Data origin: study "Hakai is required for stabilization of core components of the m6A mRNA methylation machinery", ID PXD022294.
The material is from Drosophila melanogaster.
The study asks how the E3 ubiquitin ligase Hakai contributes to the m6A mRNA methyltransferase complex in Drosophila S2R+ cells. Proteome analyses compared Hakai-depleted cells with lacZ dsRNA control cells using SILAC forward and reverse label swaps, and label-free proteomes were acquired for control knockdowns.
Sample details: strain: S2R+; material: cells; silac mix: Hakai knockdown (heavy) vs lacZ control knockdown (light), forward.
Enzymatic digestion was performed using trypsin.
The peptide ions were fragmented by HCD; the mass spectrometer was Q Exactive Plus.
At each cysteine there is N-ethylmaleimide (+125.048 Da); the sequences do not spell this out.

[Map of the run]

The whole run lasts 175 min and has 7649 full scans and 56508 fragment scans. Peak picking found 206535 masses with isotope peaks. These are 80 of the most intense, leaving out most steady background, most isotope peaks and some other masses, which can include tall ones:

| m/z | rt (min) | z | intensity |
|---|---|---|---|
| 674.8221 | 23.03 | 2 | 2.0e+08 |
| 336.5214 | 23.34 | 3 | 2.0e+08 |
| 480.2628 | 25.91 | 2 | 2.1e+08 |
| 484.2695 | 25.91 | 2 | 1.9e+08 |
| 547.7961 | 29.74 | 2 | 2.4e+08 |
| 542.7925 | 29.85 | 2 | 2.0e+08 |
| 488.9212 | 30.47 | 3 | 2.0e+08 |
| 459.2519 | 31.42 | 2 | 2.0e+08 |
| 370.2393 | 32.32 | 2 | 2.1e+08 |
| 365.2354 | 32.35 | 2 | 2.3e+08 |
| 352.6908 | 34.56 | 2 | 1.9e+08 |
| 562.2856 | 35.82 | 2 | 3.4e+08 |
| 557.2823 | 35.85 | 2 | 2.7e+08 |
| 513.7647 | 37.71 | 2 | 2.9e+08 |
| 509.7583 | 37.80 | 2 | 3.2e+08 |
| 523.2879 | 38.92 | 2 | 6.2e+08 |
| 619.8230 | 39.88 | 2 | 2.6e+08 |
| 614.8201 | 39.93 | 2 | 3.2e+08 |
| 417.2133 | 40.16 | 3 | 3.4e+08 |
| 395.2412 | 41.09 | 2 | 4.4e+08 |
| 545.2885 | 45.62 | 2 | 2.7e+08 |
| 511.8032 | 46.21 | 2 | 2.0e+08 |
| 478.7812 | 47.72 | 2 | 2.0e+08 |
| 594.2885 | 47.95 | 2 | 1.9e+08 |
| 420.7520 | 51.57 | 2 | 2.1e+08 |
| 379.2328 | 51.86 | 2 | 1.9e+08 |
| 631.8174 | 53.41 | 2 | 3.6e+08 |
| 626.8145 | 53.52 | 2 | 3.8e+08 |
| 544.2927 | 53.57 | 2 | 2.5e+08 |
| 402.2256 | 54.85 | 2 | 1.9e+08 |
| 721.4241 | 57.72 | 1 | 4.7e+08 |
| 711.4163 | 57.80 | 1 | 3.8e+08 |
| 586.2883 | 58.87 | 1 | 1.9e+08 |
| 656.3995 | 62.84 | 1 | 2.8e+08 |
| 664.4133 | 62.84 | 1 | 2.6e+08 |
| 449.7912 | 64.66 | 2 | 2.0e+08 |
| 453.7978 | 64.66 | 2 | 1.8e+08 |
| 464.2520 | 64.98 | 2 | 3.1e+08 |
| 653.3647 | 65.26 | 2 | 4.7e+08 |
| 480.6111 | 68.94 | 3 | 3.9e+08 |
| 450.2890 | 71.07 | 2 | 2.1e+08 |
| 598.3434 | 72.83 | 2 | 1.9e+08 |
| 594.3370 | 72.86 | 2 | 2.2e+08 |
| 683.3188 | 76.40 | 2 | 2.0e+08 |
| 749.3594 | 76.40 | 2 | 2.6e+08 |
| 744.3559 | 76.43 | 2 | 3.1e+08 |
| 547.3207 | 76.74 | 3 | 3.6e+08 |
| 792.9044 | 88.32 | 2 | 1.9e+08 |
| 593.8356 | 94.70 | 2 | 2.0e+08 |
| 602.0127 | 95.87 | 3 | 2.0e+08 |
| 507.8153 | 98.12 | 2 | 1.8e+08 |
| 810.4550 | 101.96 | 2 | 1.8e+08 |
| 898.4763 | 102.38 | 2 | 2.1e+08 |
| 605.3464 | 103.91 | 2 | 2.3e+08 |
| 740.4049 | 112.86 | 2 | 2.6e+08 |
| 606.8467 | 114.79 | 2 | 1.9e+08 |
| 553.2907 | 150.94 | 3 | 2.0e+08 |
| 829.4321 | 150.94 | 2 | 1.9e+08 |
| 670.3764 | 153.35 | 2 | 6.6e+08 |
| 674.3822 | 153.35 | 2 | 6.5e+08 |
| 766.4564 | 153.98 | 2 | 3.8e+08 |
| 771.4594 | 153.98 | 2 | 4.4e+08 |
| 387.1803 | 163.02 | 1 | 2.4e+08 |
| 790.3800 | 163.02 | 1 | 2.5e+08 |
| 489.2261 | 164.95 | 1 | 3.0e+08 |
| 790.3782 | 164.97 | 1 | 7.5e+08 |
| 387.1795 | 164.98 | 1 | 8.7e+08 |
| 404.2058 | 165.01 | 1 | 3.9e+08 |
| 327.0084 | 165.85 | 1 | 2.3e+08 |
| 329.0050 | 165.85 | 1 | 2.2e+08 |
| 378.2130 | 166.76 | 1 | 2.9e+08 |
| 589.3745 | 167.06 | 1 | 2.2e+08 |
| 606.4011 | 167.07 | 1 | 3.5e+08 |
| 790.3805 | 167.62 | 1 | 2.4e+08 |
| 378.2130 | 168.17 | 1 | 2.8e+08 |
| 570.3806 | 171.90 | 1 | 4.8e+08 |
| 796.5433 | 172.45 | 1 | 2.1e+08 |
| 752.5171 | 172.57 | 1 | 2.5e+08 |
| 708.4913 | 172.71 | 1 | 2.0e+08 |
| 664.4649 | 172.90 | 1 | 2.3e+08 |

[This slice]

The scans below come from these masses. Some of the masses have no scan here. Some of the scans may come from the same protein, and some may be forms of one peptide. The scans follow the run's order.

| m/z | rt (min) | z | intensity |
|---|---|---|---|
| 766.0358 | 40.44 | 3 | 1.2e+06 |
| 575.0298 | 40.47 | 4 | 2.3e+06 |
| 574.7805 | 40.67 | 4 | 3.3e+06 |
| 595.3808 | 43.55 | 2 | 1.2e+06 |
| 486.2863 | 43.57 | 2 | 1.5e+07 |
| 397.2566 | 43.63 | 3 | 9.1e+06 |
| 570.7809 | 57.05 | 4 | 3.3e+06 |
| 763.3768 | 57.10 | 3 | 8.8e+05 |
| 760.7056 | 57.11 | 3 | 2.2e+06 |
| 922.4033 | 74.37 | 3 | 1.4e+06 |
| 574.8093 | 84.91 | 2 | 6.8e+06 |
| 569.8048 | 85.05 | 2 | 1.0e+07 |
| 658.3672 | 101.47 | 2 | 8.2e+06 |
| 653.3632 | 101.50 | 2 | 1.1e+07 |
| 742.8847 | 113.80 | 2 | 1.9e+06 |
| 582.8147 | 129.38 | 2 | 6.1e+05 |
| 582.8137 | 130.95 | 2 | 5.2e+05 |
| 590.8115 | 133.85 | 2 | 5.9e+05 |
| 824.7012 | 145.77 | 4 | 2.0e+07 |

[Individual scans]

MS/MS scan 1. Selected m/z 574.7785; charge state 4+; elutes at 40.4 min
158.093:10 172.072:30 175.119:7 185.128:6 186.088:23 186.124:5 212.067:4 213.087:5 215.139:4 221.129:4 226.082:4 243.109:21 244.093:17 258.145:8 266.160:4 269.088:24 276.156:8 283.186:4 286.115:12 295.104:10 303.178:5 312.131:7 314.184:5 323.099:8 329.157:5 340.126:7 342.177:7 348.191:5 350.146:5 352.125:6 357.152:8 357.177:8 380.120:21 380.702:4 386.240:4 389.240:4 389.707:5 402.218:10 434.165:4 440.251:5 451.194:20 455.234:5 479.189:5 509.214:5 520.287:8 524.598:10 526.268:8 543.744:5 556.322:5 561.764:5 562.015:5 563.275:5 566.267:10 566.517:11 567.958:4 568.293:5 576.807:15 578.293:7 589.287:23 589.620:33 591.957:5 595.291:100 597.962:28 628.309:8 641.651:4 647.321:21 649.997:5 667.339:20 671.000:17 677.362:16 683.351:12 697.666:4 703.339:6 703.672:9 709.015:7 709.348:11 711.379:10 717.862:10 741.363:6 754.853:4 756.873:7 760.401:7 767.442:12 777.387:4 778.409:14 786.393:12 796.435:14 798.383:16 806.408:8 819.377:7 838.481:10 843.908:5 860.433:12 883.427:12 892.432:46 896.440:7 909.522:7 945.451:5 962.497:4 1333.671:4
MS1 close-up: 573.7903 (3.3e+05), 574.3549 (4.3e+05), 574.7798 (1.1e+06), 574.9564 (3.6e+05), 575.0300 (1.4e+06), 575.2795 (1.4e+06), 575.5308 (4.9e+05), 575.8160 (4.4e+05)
Shortlist:
1. GNNAGVPDHTPM[Oxidation]NHALQHLEK (prob. 0.99)
From: Uncharacterized protein, isoform D (CG14308, Q9VE69)
Peaks accounted for: b_2 (172.072), internal NAG (243.109), y_2-H2O (258.145), b_3-NH3 (269.088), y_2 (276.156), b_3 (286.115), a_4 (329.157), b_4-NH3 (340.126), internal NAGV (342.177), internal PDH (350.146), b_4 (357.152), y_3 (389.240), internal PDHT (451.194), y_13(3+) (524.598), y_15(3+) (595.291), y_16(3+) (628.309), y_17(3+) (647.321), y_11(2+) (667.339), y_18(3+) (671.000), y_19(3+) (709.015), y_12-NH3(2+) (709.348), y_12(2+) (717.862), y_6 (767.442), y_13-H2O(2+) (777.387), y_13(2+) (786.393), y_7 (838.481), y_14(2+) (843.908), y_15-CH4SO(2+) (860.433), y_15-H2O(2+) (883.427), y_15(2+) (892.432), y_11 (1333.671)

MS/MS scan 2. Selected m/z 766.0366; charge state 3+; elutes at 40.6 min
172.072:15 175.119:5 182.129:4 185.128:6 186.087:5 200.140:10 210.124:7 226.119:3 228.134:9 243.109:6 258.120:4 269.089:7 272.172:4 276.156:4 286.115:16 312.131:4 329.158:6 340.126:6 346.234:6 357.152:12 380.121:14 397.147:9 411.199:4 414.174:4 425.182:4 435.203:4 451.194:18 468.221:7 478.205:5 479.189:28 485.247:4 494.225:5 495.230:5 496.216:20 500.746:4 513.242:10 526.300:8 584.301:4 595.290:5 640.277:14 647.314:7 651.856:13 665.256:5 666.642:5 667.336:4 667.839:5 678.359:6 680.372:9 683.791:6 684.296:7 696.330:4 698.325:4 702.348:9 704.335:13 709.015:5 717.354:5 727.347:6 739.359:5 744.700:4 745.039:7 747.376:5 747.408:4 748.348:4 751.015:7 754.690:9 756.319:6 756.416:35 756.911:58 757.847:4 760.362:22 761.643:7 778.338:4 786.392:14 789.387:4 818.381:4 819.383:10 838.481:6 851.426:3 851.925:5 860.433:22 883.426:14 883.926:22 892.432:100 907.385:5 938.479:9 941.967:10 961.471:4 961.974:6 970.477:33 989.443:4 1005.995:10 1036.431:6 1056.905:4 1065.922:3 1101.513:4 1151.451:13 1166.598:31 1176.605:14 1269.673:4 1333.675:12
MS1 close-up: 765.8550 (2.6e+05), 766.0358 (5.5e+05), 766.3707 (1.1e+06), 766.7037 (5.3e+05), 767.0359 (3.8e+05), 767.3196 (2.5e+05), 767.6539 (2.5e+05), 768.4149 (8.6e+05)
The same neutral mass as scan 1, at another charge and at about the same time. Shared peaks include scan 1's b_4, y_2, y_7, y_11, y_11(2+), y_13(2+), y_15(2+) and y_19(3+).
Shortlist:
1. GNNAGVPDHTPM[Oxidation]NHALQHLEK (prob. 0.99)
From: Uncharacterized protein, isoform D (CG14308, Q9VE69)
Peaks accounted for: b_2 (172.072), internal AGV (228.134), internal NAG (243.109), a_3 (258.120), b_3-NH3 (269.089), y_2 (276.156), b_3 (286.115), a_4 (329.158), b_4-NH3 (340.126), b_4 (357.152), b_5-NH3 (397.147), b_5 (414.174), internal PDHT (451.194), a_6 (485.247), b_6-H2O (495.230), b_6-NH3 (496.216), b_6 (513.242), y_4 (526.300), y_11(2+) (667.336), y_11(2+) iso1 (667.839), y_19(3+) (709.015), p-CH4SO(3+) (744.700), p-CH4SO(3+) iso1 (745.039), p-NH3(3+) (760.362), y_13(2+) (786.392), y_7 (838.481), y_15-CH4SO(2+) (860.433), y_15-H2O(2+) (883.426), y_15-NH3(2+) (883.926), y_15(2+) (892.432), y_17-CH4SO(2+) (938.479), y_16(2+) (941.967), y_17-H2O(2+) (961.471), y_17-H2O(2+) iso1 (961.974), y_17(2+) (970.477), y_18(2+) (1005.995), y_11-CH4SO (1269.673), y_11 (1333.675)

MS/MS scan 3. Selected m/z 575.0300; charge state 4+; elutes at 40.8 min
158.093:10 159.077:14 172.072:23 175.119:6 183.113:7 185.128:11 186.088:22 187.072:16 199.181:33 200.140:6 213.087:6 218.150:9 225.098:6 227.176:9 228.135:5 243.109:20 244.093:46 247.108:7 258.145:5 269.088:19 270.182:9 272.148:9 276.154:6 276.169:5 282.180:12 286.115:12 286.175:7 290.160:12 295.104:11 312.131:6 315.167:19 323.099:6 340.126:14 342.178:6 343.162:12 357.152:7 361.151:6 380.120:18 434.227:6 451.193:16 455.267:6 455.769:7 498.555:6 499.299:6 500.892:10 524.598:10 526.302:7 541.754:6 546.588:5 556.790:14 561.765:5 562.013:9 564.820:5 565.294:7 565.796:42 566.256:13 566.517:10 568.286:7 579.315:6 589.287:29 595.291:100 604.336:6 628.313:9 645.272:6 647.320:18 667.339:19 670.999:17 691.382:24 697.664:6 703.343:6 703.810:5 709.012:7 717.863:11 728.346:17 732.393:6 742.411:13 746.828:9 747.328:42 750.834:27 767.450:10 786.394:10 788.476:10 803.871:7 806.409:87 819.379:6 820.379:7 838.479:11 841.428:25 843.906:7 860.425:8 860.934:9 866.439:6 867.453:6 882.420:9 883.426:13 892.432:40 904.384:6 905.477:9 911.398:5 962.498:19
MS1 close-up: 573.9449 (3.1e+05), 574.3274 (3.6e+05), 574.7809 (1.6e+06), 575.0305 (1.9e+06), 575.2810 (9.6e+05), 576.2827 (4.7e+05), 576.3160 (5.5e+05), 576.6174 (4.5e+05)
Shortlist:
1. GNNAGVPDHTPM[Oxidation]NHALQHLEK picked at isotope +1 (prob. 0.98)
From: Uncharacterized protein, isoform D (CG14308, Q9VE69)
Peaks accounted for: b_2 (172.072), internal AGV (228.135), internal NAG (243.109), y_2-H2O (258.145), b_3-NH3 (269.088), y_2 (276.154), b_3 (286.115), b_4-NH3 (340.126), internal NAGV (342.178), b_4 (357.152), internal PDHT (451.193), y_13(3+) (524.598), y_4 (526.302), y_15(3+) (595.291), y_16(3+) (628.313), y_17(3+) (647.320), y_11(2+) (667.339), y_18(3+) (670.999), y_19(3+) (709.012), y_12(2+) (717.863), y_13(2+) (786.394), y_7 (838.479), y_14(2+) (843.906), y_15-H2O(2+) (883.426), y_15(2+) (892.432)

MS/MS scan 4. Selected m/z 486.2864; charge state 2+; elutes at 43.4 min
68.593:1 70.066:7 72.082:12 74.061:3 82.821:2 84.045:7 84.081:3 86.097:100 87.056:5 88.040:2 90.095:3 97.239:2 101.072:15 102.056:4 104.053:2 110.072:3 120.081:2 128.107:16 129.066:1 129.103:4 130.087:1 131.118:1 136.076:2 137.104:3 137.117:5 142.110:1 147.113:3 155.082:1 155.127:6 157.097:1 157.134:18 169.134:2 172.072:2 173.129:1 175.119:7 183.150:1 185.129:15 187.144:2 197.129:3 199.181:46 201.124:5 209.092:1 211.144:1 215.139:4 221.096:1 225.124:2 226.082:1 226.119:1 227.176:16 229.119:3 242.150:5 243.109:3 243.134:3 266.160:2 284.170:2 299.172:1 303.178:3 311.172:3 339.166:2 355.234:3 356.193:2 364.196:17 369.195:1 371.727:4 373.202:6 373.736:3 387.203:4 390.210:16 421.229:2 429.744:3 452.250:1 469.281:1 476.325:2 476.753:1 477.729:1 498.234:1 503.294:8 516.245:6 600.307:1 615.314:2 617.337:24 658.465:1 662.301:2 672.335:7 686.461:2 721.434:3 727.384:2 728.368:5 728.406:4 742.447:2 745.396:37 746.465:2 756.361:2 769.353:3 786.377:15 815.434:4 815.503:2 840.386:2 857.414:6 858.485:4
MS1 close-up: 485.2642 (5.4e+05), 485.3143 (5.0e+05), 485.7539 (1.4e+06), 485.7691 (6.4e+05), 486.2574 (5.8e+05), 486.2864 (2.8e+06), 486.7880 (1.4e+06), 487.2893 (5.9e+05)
Shortlist:
1. LLQNLSQR (prob. 0.99)
From: Uncharacterized protein, isoform D (CG14308, Q9VE69)
Peaks accounted for: Q-NH3 immonium (84.045), L/I immonium (86.097), N immonium (87.056), Q immonium (101.072), internal LS-CO (173.129), y_1 (175.119), a_2 (199.181), internal LS (201.124), b_2 (227.176), internal LQ (242.150), internal QN (243.109), y_2 (303.178), b_3 (355.234), internal LQN (356.193), y_6-H2O(2+) (364.196), y_6(2+) (373.202), y_3 (390.210), y_7-NH3(2+) (421.229), y_7(2+) (429.744), b_4-NH3 (452.250), b_4 (469.281), y_4 (503.294), y_5-NH3 (600.307), y_5 (617.337), y_6-H2O (727.384), y_6-NH3 (728.368), y_6 (745.396), y_7 (858.485)

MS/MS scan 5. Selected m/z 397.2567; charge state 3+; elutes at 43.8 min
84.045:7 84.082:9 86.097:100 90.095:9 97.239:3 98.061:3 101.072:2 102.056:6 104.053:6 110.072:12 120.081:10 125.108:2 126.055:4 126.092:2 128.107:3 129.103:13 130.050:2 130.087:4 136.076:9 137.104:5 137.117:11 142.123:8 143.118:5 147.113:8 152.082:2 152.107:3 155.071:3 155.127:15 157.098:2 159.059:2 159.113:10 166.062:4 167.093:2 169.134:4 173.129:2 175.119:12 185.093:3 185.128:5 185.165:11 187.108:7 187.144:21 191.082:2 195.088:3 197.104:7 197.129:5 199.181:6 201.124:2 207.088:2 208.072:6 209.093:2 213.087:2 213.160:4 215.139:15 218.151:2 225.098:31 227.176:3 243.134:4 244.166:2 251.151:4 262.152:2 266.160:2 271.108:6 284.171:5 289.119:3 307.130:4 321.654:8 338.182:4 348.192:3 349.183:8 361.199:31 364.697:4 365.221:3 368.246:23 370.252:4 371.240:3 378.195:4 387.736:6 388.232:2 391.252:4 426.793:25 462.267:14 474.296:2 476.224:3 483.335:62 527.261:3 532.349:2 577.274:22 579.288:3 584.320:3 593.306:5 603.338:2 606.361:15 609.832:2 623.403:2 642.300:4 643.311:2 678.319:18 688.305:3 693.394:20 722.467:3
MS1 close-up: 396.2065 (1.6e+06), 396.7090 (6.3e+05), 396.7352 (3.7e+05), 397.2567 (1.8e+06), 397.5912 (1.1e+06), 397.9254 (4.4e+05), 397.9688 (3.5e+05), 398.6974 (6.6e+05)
Shortlist:
1. SHIIVIRPVR (prob. 0.98)
From: Uncharacterized protein, isoform D (CG14308, Q9VE69)
Peaks accounted for: L/I immonium (86.097), H immonium (110.072), y_1 (175.119), a_2 (197.104), b_2-H2O (207.088), b_2 (225.098), b_3 (338.182), y_9(3+) (368.246), y_6(2+) (370.252), y_3 (371.240), p-H2O(3+) (391.252), y_7(2+) (426.793), y_8(2+) (483.335), y_5-NH3 (623.403), y_6-NH3 (722.467)

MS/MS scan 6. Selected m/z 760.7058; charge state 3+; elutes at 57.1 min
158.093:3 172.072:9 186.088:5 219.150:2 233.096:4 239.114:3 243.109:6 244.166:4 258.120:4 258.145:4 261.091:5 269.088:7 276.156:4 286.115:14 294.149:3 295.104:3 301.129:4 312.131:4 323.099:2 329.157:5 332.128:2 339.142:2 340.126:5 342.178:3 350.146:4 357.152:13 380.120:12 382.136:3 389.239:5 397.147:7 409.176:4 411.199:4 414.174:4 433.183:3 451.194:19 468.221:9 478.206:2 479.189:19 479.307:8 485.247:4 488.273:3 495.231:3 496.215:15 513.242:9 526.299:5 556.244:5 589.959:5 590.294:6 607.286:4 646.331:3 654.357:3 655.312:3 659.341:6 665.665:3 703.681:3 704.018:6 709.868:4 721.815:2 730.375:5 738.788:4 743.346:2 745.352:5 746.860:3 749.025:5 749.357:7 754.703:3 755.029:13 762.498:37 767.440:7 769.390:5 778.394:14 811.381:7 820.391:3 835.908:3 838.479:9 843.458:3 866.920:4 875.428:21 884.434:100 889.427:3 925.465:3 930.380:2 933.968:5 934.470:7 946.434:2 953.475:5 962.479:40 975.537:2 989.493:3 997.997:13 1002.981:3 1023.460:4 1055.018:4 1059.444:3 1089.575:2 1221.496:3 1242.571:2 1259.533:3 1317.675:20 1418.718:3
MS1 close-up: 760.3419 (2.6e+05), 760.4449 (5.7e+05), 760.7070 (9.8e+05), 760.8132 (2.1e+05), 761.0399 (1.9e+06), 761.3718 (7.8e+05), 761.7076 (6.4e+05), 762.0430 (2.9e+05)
Against scan 1, the neutral mass is about 15.99 Da lighter. The peaks in common include scan 1's b_2, b_3, b_4, y_2, y_3, y_6 and y_7. Moved by the same mass, divided by the ion's charge: scan 1's y_11 to 1317.675, y_11(2+) to 659.341, y_12(2+) to 709.868, y_13(2+) to 778.394, y_14(2+) to 835.908.
Shortlist:
1. GNNAGVPDHTPMNHALQHLEK (prob. 0.99)
From: Uncharacterized protein, isoform D (CG14308, Q9VE69)
Peaks accounted for: internal NA-CO (158.093), b_2 (172.072), internal NA (186.088), internal HT (239.114), internal NAG (243.109), a_3 (258.120), y_2-H2O (258.145), b_3-NH3 (269.088), y_2 (276.156), b_3 (286.115), a_4 (329.157), b_4-H2O (339.142), b_4-NH3 (340.126), internal NAGV (342.178), internal PDH (350.146), b_4 (357.152), y_3 (389.239), b_5-NH3 (397.147), b_5 (414.174), internal PDHT (451.194), a_6 (485.247), y_8(2+) (488.273), b_6-H2O (495.231), b_6-NH3 (496.215), b_6 (513.242), y_4 (526.299), y_5 (654.357), y_11(2+) (659.341), y_18(3+) (665.665), y_19(3+) (703.681), y_19(3+) iso1 (704.018), y_12(2+) (709.868), b_14(2+) (721.815), p-H2O(3+) (754.703), p-NH3(3+) (755.029), y_6 (767.440), y_13-H2O(2+) (769.390), y_13(2+) (778.394), y_14(2+) (835.908), y_7 (838.479), y_15-H2O(2+) (875.428), y_15(2+) (884.434), y_16(2+) (933.968), y_16(2+) iso1 (934.470), b_18(2+) (946.434), y_17-H2O(2+) (953.475), y_17(2+) (962.479), y_8 (975.537), y_18-NH3(2+) (989.493), y_18(2+) (997.997), b_19(2+) (1002.981), y_19(2+) (1055.018), y_9 (1089.575), y_11 (1317.675), y_12 (1418.718)

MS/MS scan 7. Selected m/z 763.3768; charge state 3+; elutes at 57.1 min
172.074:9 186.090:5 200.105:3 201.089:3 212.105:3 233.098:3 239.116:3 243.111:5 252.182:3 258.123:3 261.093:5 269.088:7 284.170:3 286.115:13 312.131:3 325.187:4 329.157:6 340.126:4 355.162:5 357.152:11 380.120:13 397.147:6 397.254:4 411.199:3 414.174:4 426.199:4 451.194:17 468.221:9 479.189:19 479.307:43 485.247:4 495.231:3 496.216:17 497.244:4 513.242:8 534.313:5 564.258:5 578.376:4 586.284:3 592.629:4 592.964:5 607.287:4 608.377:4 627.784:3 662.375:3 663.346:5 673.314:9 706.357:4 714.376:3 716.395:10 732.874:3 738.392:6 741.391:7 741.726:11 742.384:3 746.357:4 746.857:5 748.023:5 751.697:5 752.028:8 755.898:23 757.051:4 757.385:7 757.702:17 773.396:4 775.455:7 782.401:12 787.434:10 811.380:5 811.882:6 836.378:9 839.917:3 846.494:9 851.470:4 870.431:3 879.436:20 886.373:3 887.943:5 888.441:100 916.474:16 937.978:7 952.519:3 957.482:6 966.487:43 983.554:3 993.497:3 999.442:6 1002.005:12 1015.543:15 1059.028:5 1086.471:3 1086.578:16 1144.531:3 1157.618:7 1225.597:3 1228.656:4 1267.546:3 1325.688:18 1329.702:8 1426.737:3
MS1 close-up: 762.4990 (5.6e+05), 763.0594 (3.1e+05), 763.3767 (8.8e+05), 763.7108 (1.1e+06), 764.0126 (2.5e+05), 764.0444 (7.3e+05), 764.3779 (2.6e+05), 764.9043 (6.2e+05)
Relative to scan 6, this peptide measures about 8.01 Da heavier. Shared peaks include that scan's b_2, b_3, b_4, b_5 and b_6. Moved by the same mass: that scan's y_2 to 284.170, y_3 to 397.254, y_4 to 534.313, y_5 to 662.375, y_6 to 775.455.
Shortlist:
1. GNNAGVPDHTPMNHALQHLEK[Label:13C(6)15N(2)] (prob. 0.99)
From: Uncharacterized protein, isoform D (CG14308, Q9VE69)
Peaks accounted for: b_2 (172.074), internal NA (186.090), internal HT (239.116), internal NAG (243.111), a_3 (258.123), b_3-NH3 (269.088), y_2 (284.170), b_3 (286.115), internal AGVP (325.187), a_4 (329.157), b_4-NH3 (340.126), b_4 (357.152), b_5-NH3 (397.147), y_3 (397.254), b_5 (414.174), internal PDHT (451.194), a_6 (485.247), b_6-H2O (495.231), b_6-NH3 (496.216), b_6 (513.242), y_4 (534.313), y_5 (662.375), y_11(2+) (663.346), y_19(3+) (706.357), p-NH3(3+) (757.702), y_13-H2O(2+) (773.396), y_6 (775.455), y_13(2+) (782.401), y_14(2+) (839.917), y_7 (846.494), y_15-H2O(2+) (879.436), y_15(2+) (888.441), y_16(2+) (937.978), y_17-H2O(2+) (957.482), y_17(2+) (966.487), y_8 (983.554), y_18-NH3(2+) (993.497), y_18(2+) (1002.005), y_19(2+) (1059.028), y_11 (1325.688), y_12 (1426.737)

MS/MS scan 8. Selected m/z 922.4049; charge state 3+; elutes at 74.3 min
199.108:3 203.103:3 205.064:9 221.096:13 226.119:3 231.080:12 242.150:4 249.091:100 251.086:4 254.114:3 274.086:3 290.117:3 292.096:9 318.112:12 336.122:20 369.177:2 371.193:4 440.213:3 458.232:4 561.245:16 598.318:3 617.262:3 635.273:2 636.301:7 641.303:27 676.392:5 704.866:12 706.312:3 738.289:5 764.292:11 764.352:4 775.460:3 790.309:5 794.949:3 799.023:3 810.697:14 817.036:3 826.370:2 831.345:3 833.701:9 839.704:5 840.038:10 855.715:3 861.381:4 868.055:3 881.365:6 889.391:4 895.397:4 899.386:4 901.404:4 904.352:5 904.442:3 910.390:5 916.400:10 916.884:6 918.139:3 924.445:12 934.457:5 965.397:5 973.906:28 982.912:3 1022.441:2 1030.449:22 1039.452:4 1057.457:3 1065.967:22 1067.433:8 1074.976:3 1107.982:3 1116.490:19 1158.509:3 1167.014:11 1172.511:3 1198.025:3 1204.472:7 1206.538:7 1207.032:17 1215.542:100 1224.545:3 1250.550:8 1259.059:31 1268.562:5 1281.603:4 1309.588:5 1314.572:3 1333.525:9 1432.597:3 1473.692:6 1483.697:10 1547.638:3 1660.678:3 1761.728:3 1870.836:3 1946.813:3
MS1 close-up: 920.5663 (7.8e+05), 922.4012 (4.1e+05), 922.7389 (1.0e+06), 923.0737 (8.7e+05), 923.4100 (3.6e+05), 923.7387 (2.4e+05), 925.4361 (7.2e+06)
Shortlist:
1. M[Oxidation]TSPTTAINATNNVEHYNNDCGTR (prob. 0.99)
From: Uncharacterized protein, isoform D (CG14308, Q9VE69)
Peaks accounted for: internal PT (199.108), internal TT (203.103), a_2 (221.096), b_2-H2O (231.080), b_2 (249.091), b_3-H2O (318.112), b_3 (336.122), b_4-CH4SO (369.177), internal PTTA (371.193), y_4 (561.245), internal PTTAIN (598.318), b_6-H2O (617.262), b_6 (635.273), b_7 (706.312), y_6 (790.309), y_21(3+) (810.697), y_22(3+) (839.704), y_22(3+) iso1 (840.038), y_14(2+) (881.365), y_7 (904.352), p-H2O(3+) (916.400), y_15(2+) (916.884), y_16-NH3(2+) (965.397), y_16(2+) (973.906), y_17(2+) (1030.449), y_18-NH3(2+) (1057.457), y_18(2+) (1065.967), y_19-NH3(2+) (1107.982), y_19(2+) (1116.490), y_20-NH3(2+) (1158.509), y_20(2+) (1167.014), y_9 (1204.472), y_21-H2O(2+) (1206.538), y_21-NH3(2+) (1207.032), y_21(2+) (1215.542), y_22-NH3(2+) (1250.550), y_22(2+) (1259.059), y_23(2+) (1309.588), y_10 (1333.525), y_11 (1432.597), y_13 (1660.678), y_14 (1761.728), y_16 (1946.813)

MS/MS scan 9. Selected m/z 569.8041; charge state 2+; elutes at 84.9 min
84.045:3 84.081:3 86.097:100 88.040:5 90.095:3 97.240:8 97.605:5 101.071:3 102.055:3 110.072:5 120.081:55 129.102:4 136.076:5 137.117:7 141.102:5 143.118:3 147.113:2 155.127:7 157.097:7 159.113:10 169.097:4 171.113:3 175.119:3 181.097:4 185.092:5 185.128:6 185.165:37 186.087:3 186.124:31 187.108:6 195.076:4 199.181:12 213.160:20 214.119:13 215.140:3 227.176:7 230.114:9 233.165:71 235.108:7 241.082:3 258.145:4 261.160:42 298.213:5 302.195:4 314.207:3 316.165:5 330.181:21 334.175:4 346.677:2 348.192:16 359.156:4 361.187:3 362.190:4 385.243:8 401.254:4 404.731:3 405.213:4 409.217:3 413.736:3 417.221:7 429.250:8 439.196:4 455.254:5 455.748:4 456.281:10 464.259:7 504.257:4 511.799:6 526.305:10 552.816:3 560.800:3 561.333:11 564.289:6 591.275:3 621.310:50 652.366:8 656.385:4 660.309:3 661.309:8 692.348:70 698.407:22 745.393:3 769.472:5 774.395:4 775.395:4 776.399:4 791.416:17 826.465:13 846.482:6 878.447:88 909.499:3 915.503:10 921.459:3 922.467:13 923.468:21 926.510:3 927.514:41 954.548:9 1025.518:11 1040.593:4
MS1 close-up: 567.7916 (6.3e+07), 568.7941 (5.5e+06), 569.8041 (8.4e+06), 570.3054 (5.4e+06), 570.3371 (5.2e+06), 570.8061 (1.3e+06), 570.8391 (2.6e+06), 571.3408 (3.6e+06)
Shortlist:
1. IFSVAGFQNR (prob. 0.99)
From: Uncharacterized protein, isoform D (CG14308, Q9VE69)
Peaks accounted for: Q-NH3 immonium (84.045), L/I immonium (86.097), Q immonium (101.071), F immonium (120.081), internal VA-CO (143.118), internal SV-CO (159.113), internal SV-H2O (169.097), internal VA (171.113), y_1 (175.119), internal SV (187.108), a_2 (233.165), internal FS (235.108), internal SVA (258.145), b_2 (261.160), internal FSV-H2O (316.165), b_3-H2O (330.181), internal FSV (334.175), y_6(2+) (346.677), b_3 (348.192), internal FSVA (405.213), y_3 (417.221), b_4-H2O (429.250), y_9-H2O(2+) (504.257), p-H2O(2+) (560.800), y_4 (564.289), y_5 (621.310), y_6 (692.348), y_7-NH3 (774.395), y_7 (791.416), y_8 (878.447), y_9 (1025.518)

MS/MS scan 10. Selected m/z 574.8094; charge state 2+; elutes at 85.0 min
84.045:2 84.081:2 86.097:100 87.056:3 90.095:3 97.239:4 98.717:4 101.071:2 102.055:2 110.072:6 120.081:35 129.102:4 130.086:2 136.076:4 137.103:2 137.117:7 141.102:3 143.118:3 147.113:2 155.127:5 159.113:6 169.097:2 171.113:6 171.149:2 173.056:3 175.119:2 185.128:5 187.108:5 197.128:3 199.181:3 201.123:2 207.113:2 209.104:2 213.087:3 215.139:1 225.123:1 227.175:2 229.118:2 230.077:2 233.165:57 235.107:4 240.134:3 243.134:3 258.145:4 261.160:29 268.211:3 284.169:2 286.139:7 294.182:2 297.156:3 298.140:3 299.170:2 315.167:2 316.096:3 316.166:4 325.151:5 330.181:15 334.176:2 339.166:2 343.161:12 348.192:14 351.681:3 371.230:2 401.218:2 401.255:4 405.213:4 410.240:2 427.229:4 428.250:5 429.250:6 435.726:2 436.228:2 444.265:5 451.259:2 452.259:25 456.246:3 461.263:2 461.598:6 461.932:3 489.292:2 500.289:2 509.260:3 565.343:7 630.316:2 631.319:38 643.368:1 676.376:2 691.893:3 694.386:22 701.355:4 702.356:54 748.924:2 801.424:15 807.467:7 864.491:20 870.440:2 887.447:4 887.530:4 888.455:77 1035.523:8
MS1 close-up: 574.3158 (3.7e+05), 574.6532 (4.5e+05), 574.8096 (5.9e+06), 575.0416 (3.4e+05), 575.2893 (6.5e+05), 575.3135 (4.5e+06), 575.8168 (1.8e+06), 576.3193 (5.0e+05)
Compared with scan 9, this peptide measures about 10.01 Da heavier. The peaks in common include that scan's b_2 and b_3. Shifted by that mass, divided by the ion's charge: that scan's y_1 to 185.128, y_3 to 427.229, y_5 to 631.319, y_6 to 702.356, y_6(2+) to 351.681.
Shortlist:
1. IFSVAGFQNR[Label:13C(6)15N(4)] (prob. 0.99)
From: Uncharacterized protein, isoform D (CG14308, Q9VE69)
Peaks accounted for: Q-NH3 immonium (84.045), L/I immonium (86.097), N immonium (87.056), Q immonium (101.071), F immonium (120.081), internal VA-CO (143.118), internal SV-CO (159.113), internal SV-H2O (169.097), internal VA (171.113), y_1 (185.128), internal SV (187.108), internal FS-CO (207.113), a_2 (233.165), internal FS (235.107), internal SVA-H2O (240.134), internal SVA (258.145), b_2 (261.160), y_2 (299.170), internal SVAG (315.167), y_5(2+) (316.166), b_3-H2O (330.181), internal FSV (334.176), b_3 (348.192), y_6(2+) (351.681), y_7(2+) (401.218), internal FSVA (405.213), y_3 (427.229), b_4-H2O (429.250), y_8-H2O(2+) (435.726), y_8-H2O(2+) iso1 (436.228), b_5-H2O (500.289), y_9-H2O(2+) (509.260), y_5 (631.319), y_6 (702.356), y_7 (801.424), y_8-H2O (870.440), y_8 (888.455), y_9 (1035.523)

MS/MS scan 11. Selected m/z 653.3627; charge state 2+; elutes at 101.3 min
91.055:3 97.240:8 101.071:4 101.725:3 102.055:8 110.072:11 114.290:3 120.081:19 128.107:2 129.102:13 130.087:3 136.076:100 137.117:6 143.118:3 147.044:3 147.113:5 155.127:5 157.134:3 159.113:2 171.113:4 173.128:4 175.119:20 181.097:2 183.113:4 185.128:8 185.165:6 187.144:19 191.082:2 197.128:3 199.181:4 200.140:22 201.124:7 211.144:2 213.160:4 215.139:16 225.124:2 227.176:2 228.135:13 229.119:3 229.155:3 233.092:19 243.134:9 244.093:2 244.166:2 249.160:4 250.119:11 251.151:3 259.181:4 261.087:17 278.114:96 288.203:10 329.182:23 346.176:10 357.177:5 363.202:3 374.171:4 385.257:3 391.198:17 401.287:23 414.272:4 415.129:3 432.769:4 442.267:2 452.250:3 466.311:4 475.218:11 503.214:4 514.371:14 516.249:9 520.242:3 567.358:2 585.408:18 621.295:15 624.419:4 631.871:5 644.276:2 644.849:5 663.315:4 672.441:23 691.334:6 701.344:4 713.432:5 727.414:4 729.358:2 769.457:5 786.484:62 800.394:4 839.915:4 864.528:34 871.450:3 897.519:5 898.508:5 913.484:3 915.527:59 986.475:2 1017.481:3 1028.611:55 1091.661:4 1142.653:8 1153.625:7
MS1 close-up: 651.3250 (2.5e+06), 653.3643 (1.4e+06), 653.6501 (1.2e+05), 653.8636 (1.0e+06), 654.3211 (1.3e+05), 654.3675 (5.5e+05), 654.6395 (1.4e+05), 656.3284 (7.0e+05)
Shortlist:
1. YNLENSAILLR (prob. 0.99)
From: Uncharacterized protein, isoform D (CG14308, Q9VE69)
Peaks accounted for: E immonium (102.055), Y immonium (136.076), internal AI-CO (157.134), y_1 (175.119), internal AI (185.128), internal IL-CO (199.181), internal NL-CO (200.140), internal LE-CO (215.139), internal LE-H2O (225.124), internal IL (227.176), internal NL (228.135), internal LE (243.134), internal EN (244.093), a_2 (250.119), b_2-NH3 (261.087), b_2 (278.114), y_2 (288.203), internal NLE (357.177), a_3 (363.202), b_3-NH3 (374.171), b_3 (391.198), y_3 (401.287), b_4-NH3 (503.214), y_4 (514.371), b_4 (520.242), y_5 (585.408), p-NH3(2+) (644.849), y_6 (672.441), y_7-NH3 (769.457), y_7 (786.484), y_8-H2O (897.519), y_8-NH3 (898.508), y_8 (915.527), y_9 (1028.611), y_10 (1142.653)

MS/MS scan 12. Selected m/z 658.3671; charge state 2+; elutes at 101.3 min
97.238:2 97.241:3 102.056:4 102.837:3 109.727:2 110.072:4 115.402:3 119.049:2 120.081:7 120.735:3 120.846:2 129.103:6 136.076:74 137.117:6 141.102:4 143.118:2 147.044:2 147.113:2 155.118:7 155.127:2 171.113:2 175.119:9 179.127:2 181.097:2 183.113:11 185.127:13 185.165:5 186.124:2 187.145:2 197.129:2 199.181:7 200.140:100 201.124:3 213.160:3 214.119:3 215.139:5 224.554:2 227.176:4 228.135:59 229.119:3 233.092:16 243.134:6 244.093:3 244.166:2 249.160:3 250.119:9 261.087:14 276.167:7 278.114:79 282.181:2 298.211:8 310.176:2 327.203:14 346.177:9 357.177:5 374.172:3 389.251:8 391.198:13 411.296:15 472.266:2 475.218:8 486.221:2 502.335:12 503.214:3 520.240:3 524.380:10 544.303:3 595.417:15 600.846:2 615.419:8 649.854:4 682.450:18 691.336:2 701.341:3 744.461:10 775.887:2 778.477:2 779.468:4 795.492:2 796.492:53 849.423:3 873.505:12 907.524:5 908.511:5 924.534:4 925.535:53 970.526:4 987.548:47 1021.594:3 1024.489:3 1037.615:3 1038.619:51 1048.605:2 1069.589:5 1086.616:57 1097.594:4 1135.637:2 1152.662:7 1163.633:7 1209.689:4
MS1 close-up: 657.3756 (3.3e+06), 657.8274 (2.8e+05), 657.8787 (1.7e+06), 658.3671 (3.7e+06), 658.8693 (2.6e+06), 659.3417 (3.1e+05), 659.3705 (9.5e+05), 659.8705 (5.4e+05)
Relative to scan 11, this peptide measures about 10.01 Da heavier. Shared peaks include that scan's b_2, b_3 and b_4. Shifted by that mass: that scan's y_1 to 185.127, y_2 to 298.211, y_3 to 411.296, y_4 to 524.380, y_5 to 595.417.
Shortlist:
1. YNLENSAILLR[Label:13C(6)15N(4)] (prob. 0.99)
From: Uncharacterized protein, isoform D (CG14308, Q9VE69)
Peaks accounted for: E immonium (102.056), Y immonium (136.076), y_1 (185.127), internal IL-CO (199.181), internal NL-CO (200.140), internal LE-CO (215.139), internal IL (227.176), internal NL (228.135), internal LE (243.134), internal EN (244.093), a_2 (250.119), b_2-NH3 (261.087), b_2 (278.114), y_2 (298.211), internal NLE (357.177), b_3-NH3 (374.172), b_3 (391.198), y_3 (411.296), b_4-NH3 (503.214), b_4 (520.240), y_4 (524.380), y_5 (595.417), p-NH3(2+) (649.854), y_6 (682.450), y_7-H2O (778.477), y_7-NH3 (779.468), y_7 (796.492), y_8-H2O (907.524), y_8-NH3 (908.511), y_8 (925.535), y_9-NH3 (1021.594), y_9 (1038.619), y_10-NH3 (1135.637), y_10 (1152.662)

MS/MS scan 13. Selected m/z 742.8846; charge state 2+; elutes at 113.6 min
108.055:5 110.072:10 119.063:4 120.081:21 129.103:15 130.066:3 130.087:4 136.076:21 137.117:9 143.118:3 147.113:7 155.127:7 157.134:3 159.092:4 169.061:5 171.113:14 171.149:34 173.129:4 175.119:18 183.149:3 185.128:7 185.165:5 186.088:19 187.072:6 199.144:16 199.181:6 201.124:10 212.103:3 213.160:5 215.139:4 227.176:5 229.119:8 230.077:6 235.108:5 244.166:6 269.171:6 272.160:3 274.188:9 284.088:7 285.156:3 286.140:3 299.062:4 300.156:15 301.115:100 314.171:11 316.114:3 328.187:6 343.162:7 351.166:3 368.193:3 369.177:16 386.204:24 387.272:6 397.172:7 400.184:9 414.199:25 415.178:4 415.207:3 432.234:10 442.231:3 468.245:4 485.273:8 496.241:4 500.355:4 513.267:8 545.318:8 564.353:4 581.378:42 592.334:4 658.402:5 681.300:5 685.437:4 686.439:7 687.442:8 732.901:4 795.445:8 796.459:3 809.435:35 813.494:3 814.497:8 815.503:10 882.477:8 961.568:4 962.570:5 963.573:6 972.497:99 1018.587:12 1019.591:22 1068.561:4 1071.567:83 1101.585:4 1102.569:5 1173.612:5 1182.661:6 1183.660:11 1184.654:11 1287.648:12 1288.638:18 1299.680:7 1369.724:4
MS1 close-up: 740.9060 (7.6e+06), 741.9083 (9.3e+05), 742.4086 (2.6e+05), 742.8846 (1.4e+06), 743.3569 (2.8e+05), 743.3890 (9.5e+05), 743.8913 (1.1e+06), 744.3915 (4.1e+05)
Shortlist:
1. ANDIVYCPPIVR (prob. 0.99)
From: Uncharacterized protein, isoform D (CG14308, Q9VE69)
Peaks accounted for: Y immonium (136.076), b_2-NH3 (169.061), y_1 (175.119), internal IV-CO (185.165), b_2 (186.088), internal DI-CO (201.124), internal IV (213.160), internal DI (229.119), internal ND (230.077), y_2 (274.188), b_3-NH3 (284.088), b_3 (301.115), internal DIV (328.187), internal NDI (343.162), a_4 (386.204), y_3 (387.272), b_4-NH3 (397.172), b_4 (414.199), internal NDIV (442.231), a_5 (485.273), b_5-NH3 (496.241), b_5 (513.267), y_5-NH3 (564.353), y_5 (581.378), y_6 (809.435), y_7 (972.497), y_8 (1071.567), y_9 (1184.654), y_10 (1299.680)

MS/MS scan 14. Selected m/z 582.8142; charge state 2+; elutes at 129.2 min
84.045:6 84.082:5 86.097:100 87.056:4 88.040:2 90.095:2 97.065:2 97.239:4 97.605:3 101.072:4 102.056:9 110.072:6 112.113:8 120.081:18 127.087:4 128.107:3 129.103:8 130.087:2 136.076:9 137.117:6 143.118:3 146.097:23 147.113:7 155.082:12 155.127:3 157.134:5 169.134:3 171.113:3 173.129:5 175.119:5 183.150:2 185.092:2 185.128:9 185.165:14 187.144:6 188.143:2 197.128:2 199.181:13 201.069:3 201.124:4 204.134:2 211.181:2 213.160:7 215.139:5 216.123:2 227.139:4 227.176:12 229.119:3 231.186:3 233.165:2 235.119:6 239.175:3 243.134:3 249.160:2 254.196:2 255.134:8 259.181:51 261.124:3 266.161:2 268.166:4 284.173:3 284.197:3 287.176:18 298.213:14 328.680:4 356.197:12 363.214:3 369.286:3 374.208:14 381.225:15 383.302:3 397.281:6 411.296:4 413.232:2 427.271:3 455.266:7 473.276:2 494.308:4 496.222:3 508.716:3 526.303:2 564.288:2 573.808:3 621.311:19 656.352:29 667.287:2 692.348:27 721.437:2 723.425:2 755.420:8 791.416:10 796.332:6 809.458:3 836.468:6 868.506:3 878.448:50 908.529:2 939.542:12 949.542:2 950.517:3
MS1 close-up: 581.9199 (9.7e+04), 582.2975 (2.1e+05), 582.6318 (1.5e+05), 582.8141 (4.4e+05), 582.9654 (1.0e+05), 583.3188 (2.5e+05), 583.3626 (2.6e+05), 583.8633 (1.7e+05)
Compared with scan 9, this peptide measures about 26.02 Da heavier. Shared peaks include scan 9's y_1, y_4, y_5, y_6, y_7 and y_8. Moved by the same mass: scan 9's b_2 to 287.176, b_3 to 374.208.
Shortlist:
1. [Delta:H(2)C(2)]-IFSVAGFQNR (prob. 0.75)
From: Uncharacterized protein, isoform D (CG14308, Q9VE69), if the peptide is right
Peaks accounted for: Q-NH3 immonium (84.045), L/I immonium (86.097), N immonium (87.056), Q immonium (101.072), a_1 (112.113), F immonium (120.081), internal VA-CO (143.118), internal VA (171.113), y_1 (175.119), a_2 (259.181), b_2 (287.176), b_3-H2O (356.197), b_3 (374.208), b_4-H2O (455.266), b_4 (473.276), b_5-H2O (526.303), y_4 (564.288), p-H2O(2+) (573.808), y_5 (621.311), y_6 (692.348), y_7 (791.416), y_8 (878.448)

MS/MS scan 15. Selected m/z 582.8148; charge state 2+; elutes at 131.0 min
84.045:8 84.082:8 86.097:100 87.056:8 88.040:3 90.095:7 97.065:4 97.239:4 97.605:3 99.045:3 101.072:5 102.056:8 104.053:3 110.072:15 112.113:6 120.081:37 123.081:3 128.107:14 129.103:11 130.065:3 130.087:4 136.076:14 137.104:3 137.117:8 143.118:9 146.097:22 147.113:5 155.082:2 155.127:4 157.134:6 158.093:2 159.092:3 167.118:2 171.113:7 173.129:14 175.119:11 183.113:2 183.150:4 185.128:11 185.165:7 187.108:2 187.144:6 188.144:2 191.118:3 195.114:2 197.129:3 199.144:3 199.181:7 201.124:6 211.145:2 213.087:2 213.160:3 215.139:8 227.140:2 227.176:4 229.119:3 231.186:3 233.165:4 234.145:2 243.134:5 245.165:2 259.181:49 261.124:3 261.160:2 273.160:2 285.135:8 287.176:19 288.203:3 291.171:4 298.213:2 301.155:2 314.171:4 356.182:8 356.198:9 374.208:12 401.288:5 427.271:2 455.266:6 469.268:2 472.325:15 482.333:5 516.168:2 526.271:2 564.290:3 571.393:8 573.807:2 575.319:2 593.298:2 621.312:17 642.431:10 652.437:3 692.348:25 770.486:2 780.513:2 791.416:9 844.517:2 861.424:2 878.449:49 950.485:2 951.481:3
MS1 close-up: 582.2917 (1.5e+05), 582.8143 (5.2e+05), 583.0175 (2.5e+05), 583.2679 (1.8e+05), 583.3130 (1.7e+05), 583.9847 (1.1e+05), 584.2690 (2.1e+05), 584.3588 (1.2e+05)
Against scan 9, this peptide measures about 26.02 Da heavier. Recurring here: that scan's y_1, y_4, y_5, y_6, y_7 and y_8. Moved by the same mass: that scan's b_2 to 287.176, b_3 to 374.208.
Shortlist:
1. [Delta:H(2)C(2)]-IFSVAGFQNR (prob. 0.65)
From: Uncharacterized protein, isoform D (CG14308, Q9VE69), if the peptide is right
Peaks accounted for: Q-NH3 immonium (84.045), L/I immonium (86.097), N immonium (87.056), Q immonium (101.072), a_1 (112.113), F immonium (120.081), internal VA-CO (143.118), y_1-NH3 (158.093), internal VA (171.113), y_1 (175.119), internal SV (187.108), a_2 (259.181), b_2 (287.176), b_3-H2O (356.198), b_3 (374.208), b_4-H2O (455.266), y_4 (564.290), p-H2O(2+) (573.807), y_5 (621.312), y_6 (692.348), y_7 (791.416), y_8-NH3 (861.424), y_8 (878.449)

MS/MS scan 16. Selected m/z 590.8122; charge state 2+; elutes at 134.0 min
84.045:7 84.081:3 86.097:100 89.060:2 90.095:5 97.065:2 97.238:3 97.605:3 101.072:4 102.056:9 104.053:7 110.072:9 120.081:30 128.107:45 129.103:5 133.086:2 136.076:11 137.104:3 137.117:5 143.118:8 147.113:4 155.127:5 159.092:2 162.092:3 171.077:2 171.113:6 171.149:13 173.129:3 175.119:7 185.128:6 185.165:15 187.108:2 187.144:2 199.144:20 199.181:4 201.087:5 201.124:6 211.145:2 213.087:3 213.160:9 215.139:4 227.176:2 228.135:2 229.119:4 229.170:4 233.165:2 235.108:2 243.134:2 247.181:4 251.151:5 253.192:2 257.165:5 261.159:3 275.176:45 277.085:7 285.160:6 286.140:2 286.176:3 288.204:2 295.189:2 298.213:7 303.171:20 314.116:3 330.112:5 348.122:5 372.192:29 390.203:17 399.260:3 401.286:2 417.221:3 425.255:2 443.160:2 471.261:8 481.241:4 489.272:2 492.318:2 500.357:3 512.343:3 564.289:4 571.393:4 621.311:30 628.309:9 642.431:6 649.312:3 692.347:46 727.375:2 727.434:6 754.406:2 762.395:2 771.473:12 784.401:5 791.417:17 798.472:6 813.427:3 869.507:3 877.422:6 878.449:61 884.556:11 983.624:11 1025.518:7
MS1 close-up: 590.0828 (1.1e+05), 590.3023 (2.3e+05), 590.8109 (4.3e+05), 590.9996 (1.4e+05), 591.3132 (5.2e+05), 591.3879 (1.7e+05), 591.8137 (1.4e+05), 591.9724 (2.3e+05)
Against scan 9, the neutral mass is about 42.02 Da heavier. Shared peaks include scan 9's y_1, y_3, y_4, y_5, y_6, y_7, y_8 and y_9. Moved by the same mass: that scan's b_2 to 303.171, b_3 to 390.203.
Shortlist:
1. [Acetyl]-IFSVAGFQNR (prob. 0.85)
From: Uncharacterized protein, isoform D (CG14308, Q9VE69)
Peaks accounted for: Q-NH3 immonium (84.045), L/I immonium (86.097), Q immonium (101.072), F immonium (120.081), a_1 (128.107), internal VA-CO (143.118), internal VA (171.113), y_1 (175.119), internal SV (187.108), internal VAG (228.135), internal FS (235.108), a_2 (275.176), b_2-H2O (285.160), b_2 (303.171), b_3-H2O (372.192), b_3 (390.203), y_3 (417.221), b_4-H2O (471.261), b_4 (489.272), y_4 (564.289), y_5 (621.311), y_6 (692.347), y_7 (791.417), y_8 (878.449), y_9 (1025.518)

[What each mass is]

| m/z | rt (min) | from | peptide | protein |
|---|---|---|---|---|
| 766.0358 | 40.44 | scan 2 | GNNAGVPDHTPM[Oxidation]NHALQHLEK | Uncharacterized protein, isoform D (Q9VE69) |
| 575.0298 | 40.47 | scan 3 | GNNAGVPDHTPM[Oxidation]NHALQHLEK picked at isotope +1 | Uncharacterized protein, isoform D (Q9VE69) |
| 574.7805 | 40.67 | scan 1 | GNNAGVPDHTPM[Oxidation]NHALQHLEK | Uncharacterized protein, isoform D (Q9VE69) |
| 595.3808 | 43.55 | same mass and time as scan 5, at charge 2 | SHIIVIRPVR | Uncharacterized protein, isoform D (Q9VE69) |
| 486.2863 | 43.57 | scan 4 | LLQNLSQR | Uncharacterized protein, isoform D (Q9VE69) |
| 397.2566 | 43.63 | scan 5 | SHIIVIRPVR | Uncharacterized protein, isoform D (Q9VE69) |
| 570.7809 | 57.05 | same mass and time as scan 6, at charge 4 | GNNAGVPDHTPMNHALQHLEK | Uncharacterized protein, isoform D (Q9VE69) |
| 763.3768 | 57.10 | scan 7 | GNNAGVPDHTPMNHALQHLEK[Label:13C(6)15N(2)] | Uncharacterized protein, isoform D (Q9VE69) |
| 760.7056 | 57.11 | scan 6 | GNNAGVPDHTPMNHALQHLEK | Uncharacterized protein, isoform D (Q9VE69) |
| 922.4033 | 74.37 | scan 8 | M[Oxidation]TSPTTAINATNNVEHYNNDCGTR | Uncharacterized protein, isoform D (Q9VE69) |
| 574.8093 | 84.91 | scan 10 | IFSVAGFQNR[Label:13C(6)15N(4)] | Uncharacterized protein, isoform D (Q9VE69) |
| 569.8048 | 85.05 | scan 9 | IFSVAGFQNR | Uncharacterized protein, isoform D (Q9VE69) |
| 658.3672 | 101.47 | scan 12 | YNLENSAILLR[Label:13C(6)15N(4)] | Uncharacterized protein, isoform D (Q9VE69) |
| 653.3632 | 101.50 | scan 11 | YNLENSAILLR | Uncharacterized protein, isoform D (Q9VE69) |
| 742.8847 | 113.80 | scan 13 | ANDIVYCPPIVR | Uncharacterized protein, isoform D (Q9VE69) |
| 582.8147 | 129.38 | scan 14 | [Delta:H(2)C(2)]-IFSVAGFQNR (uncertain) | Uncharacterized protein, isoform D (Q9VE69), if the peptide is right |
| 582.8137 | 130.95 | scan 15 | [Delta:H(2)C(2)]-IFSVAGFQNR (uncertain) | Uncharacterized protein, isoform D (Q9VE69), if the peptide is right |
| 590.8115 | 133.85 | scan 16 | [Acetyl]-IFSVAGFQNR | Uncharacterized protein, isoform D (Q9VE69) |
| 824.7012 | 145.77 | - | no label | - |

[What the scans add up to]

- Scans 1, 2, 3, 4, 5, 6, 7, 8, 9, 10, 11, 12, 13 and 16: 7 peptides of Uncharacterized protein, isoform D (CG14308, Q9VE69). These scans cover residues 22-43, 82-92, 98-107, 122-150 and 282-305 of its 663 residues. Scans 14 and 15 may belong here too.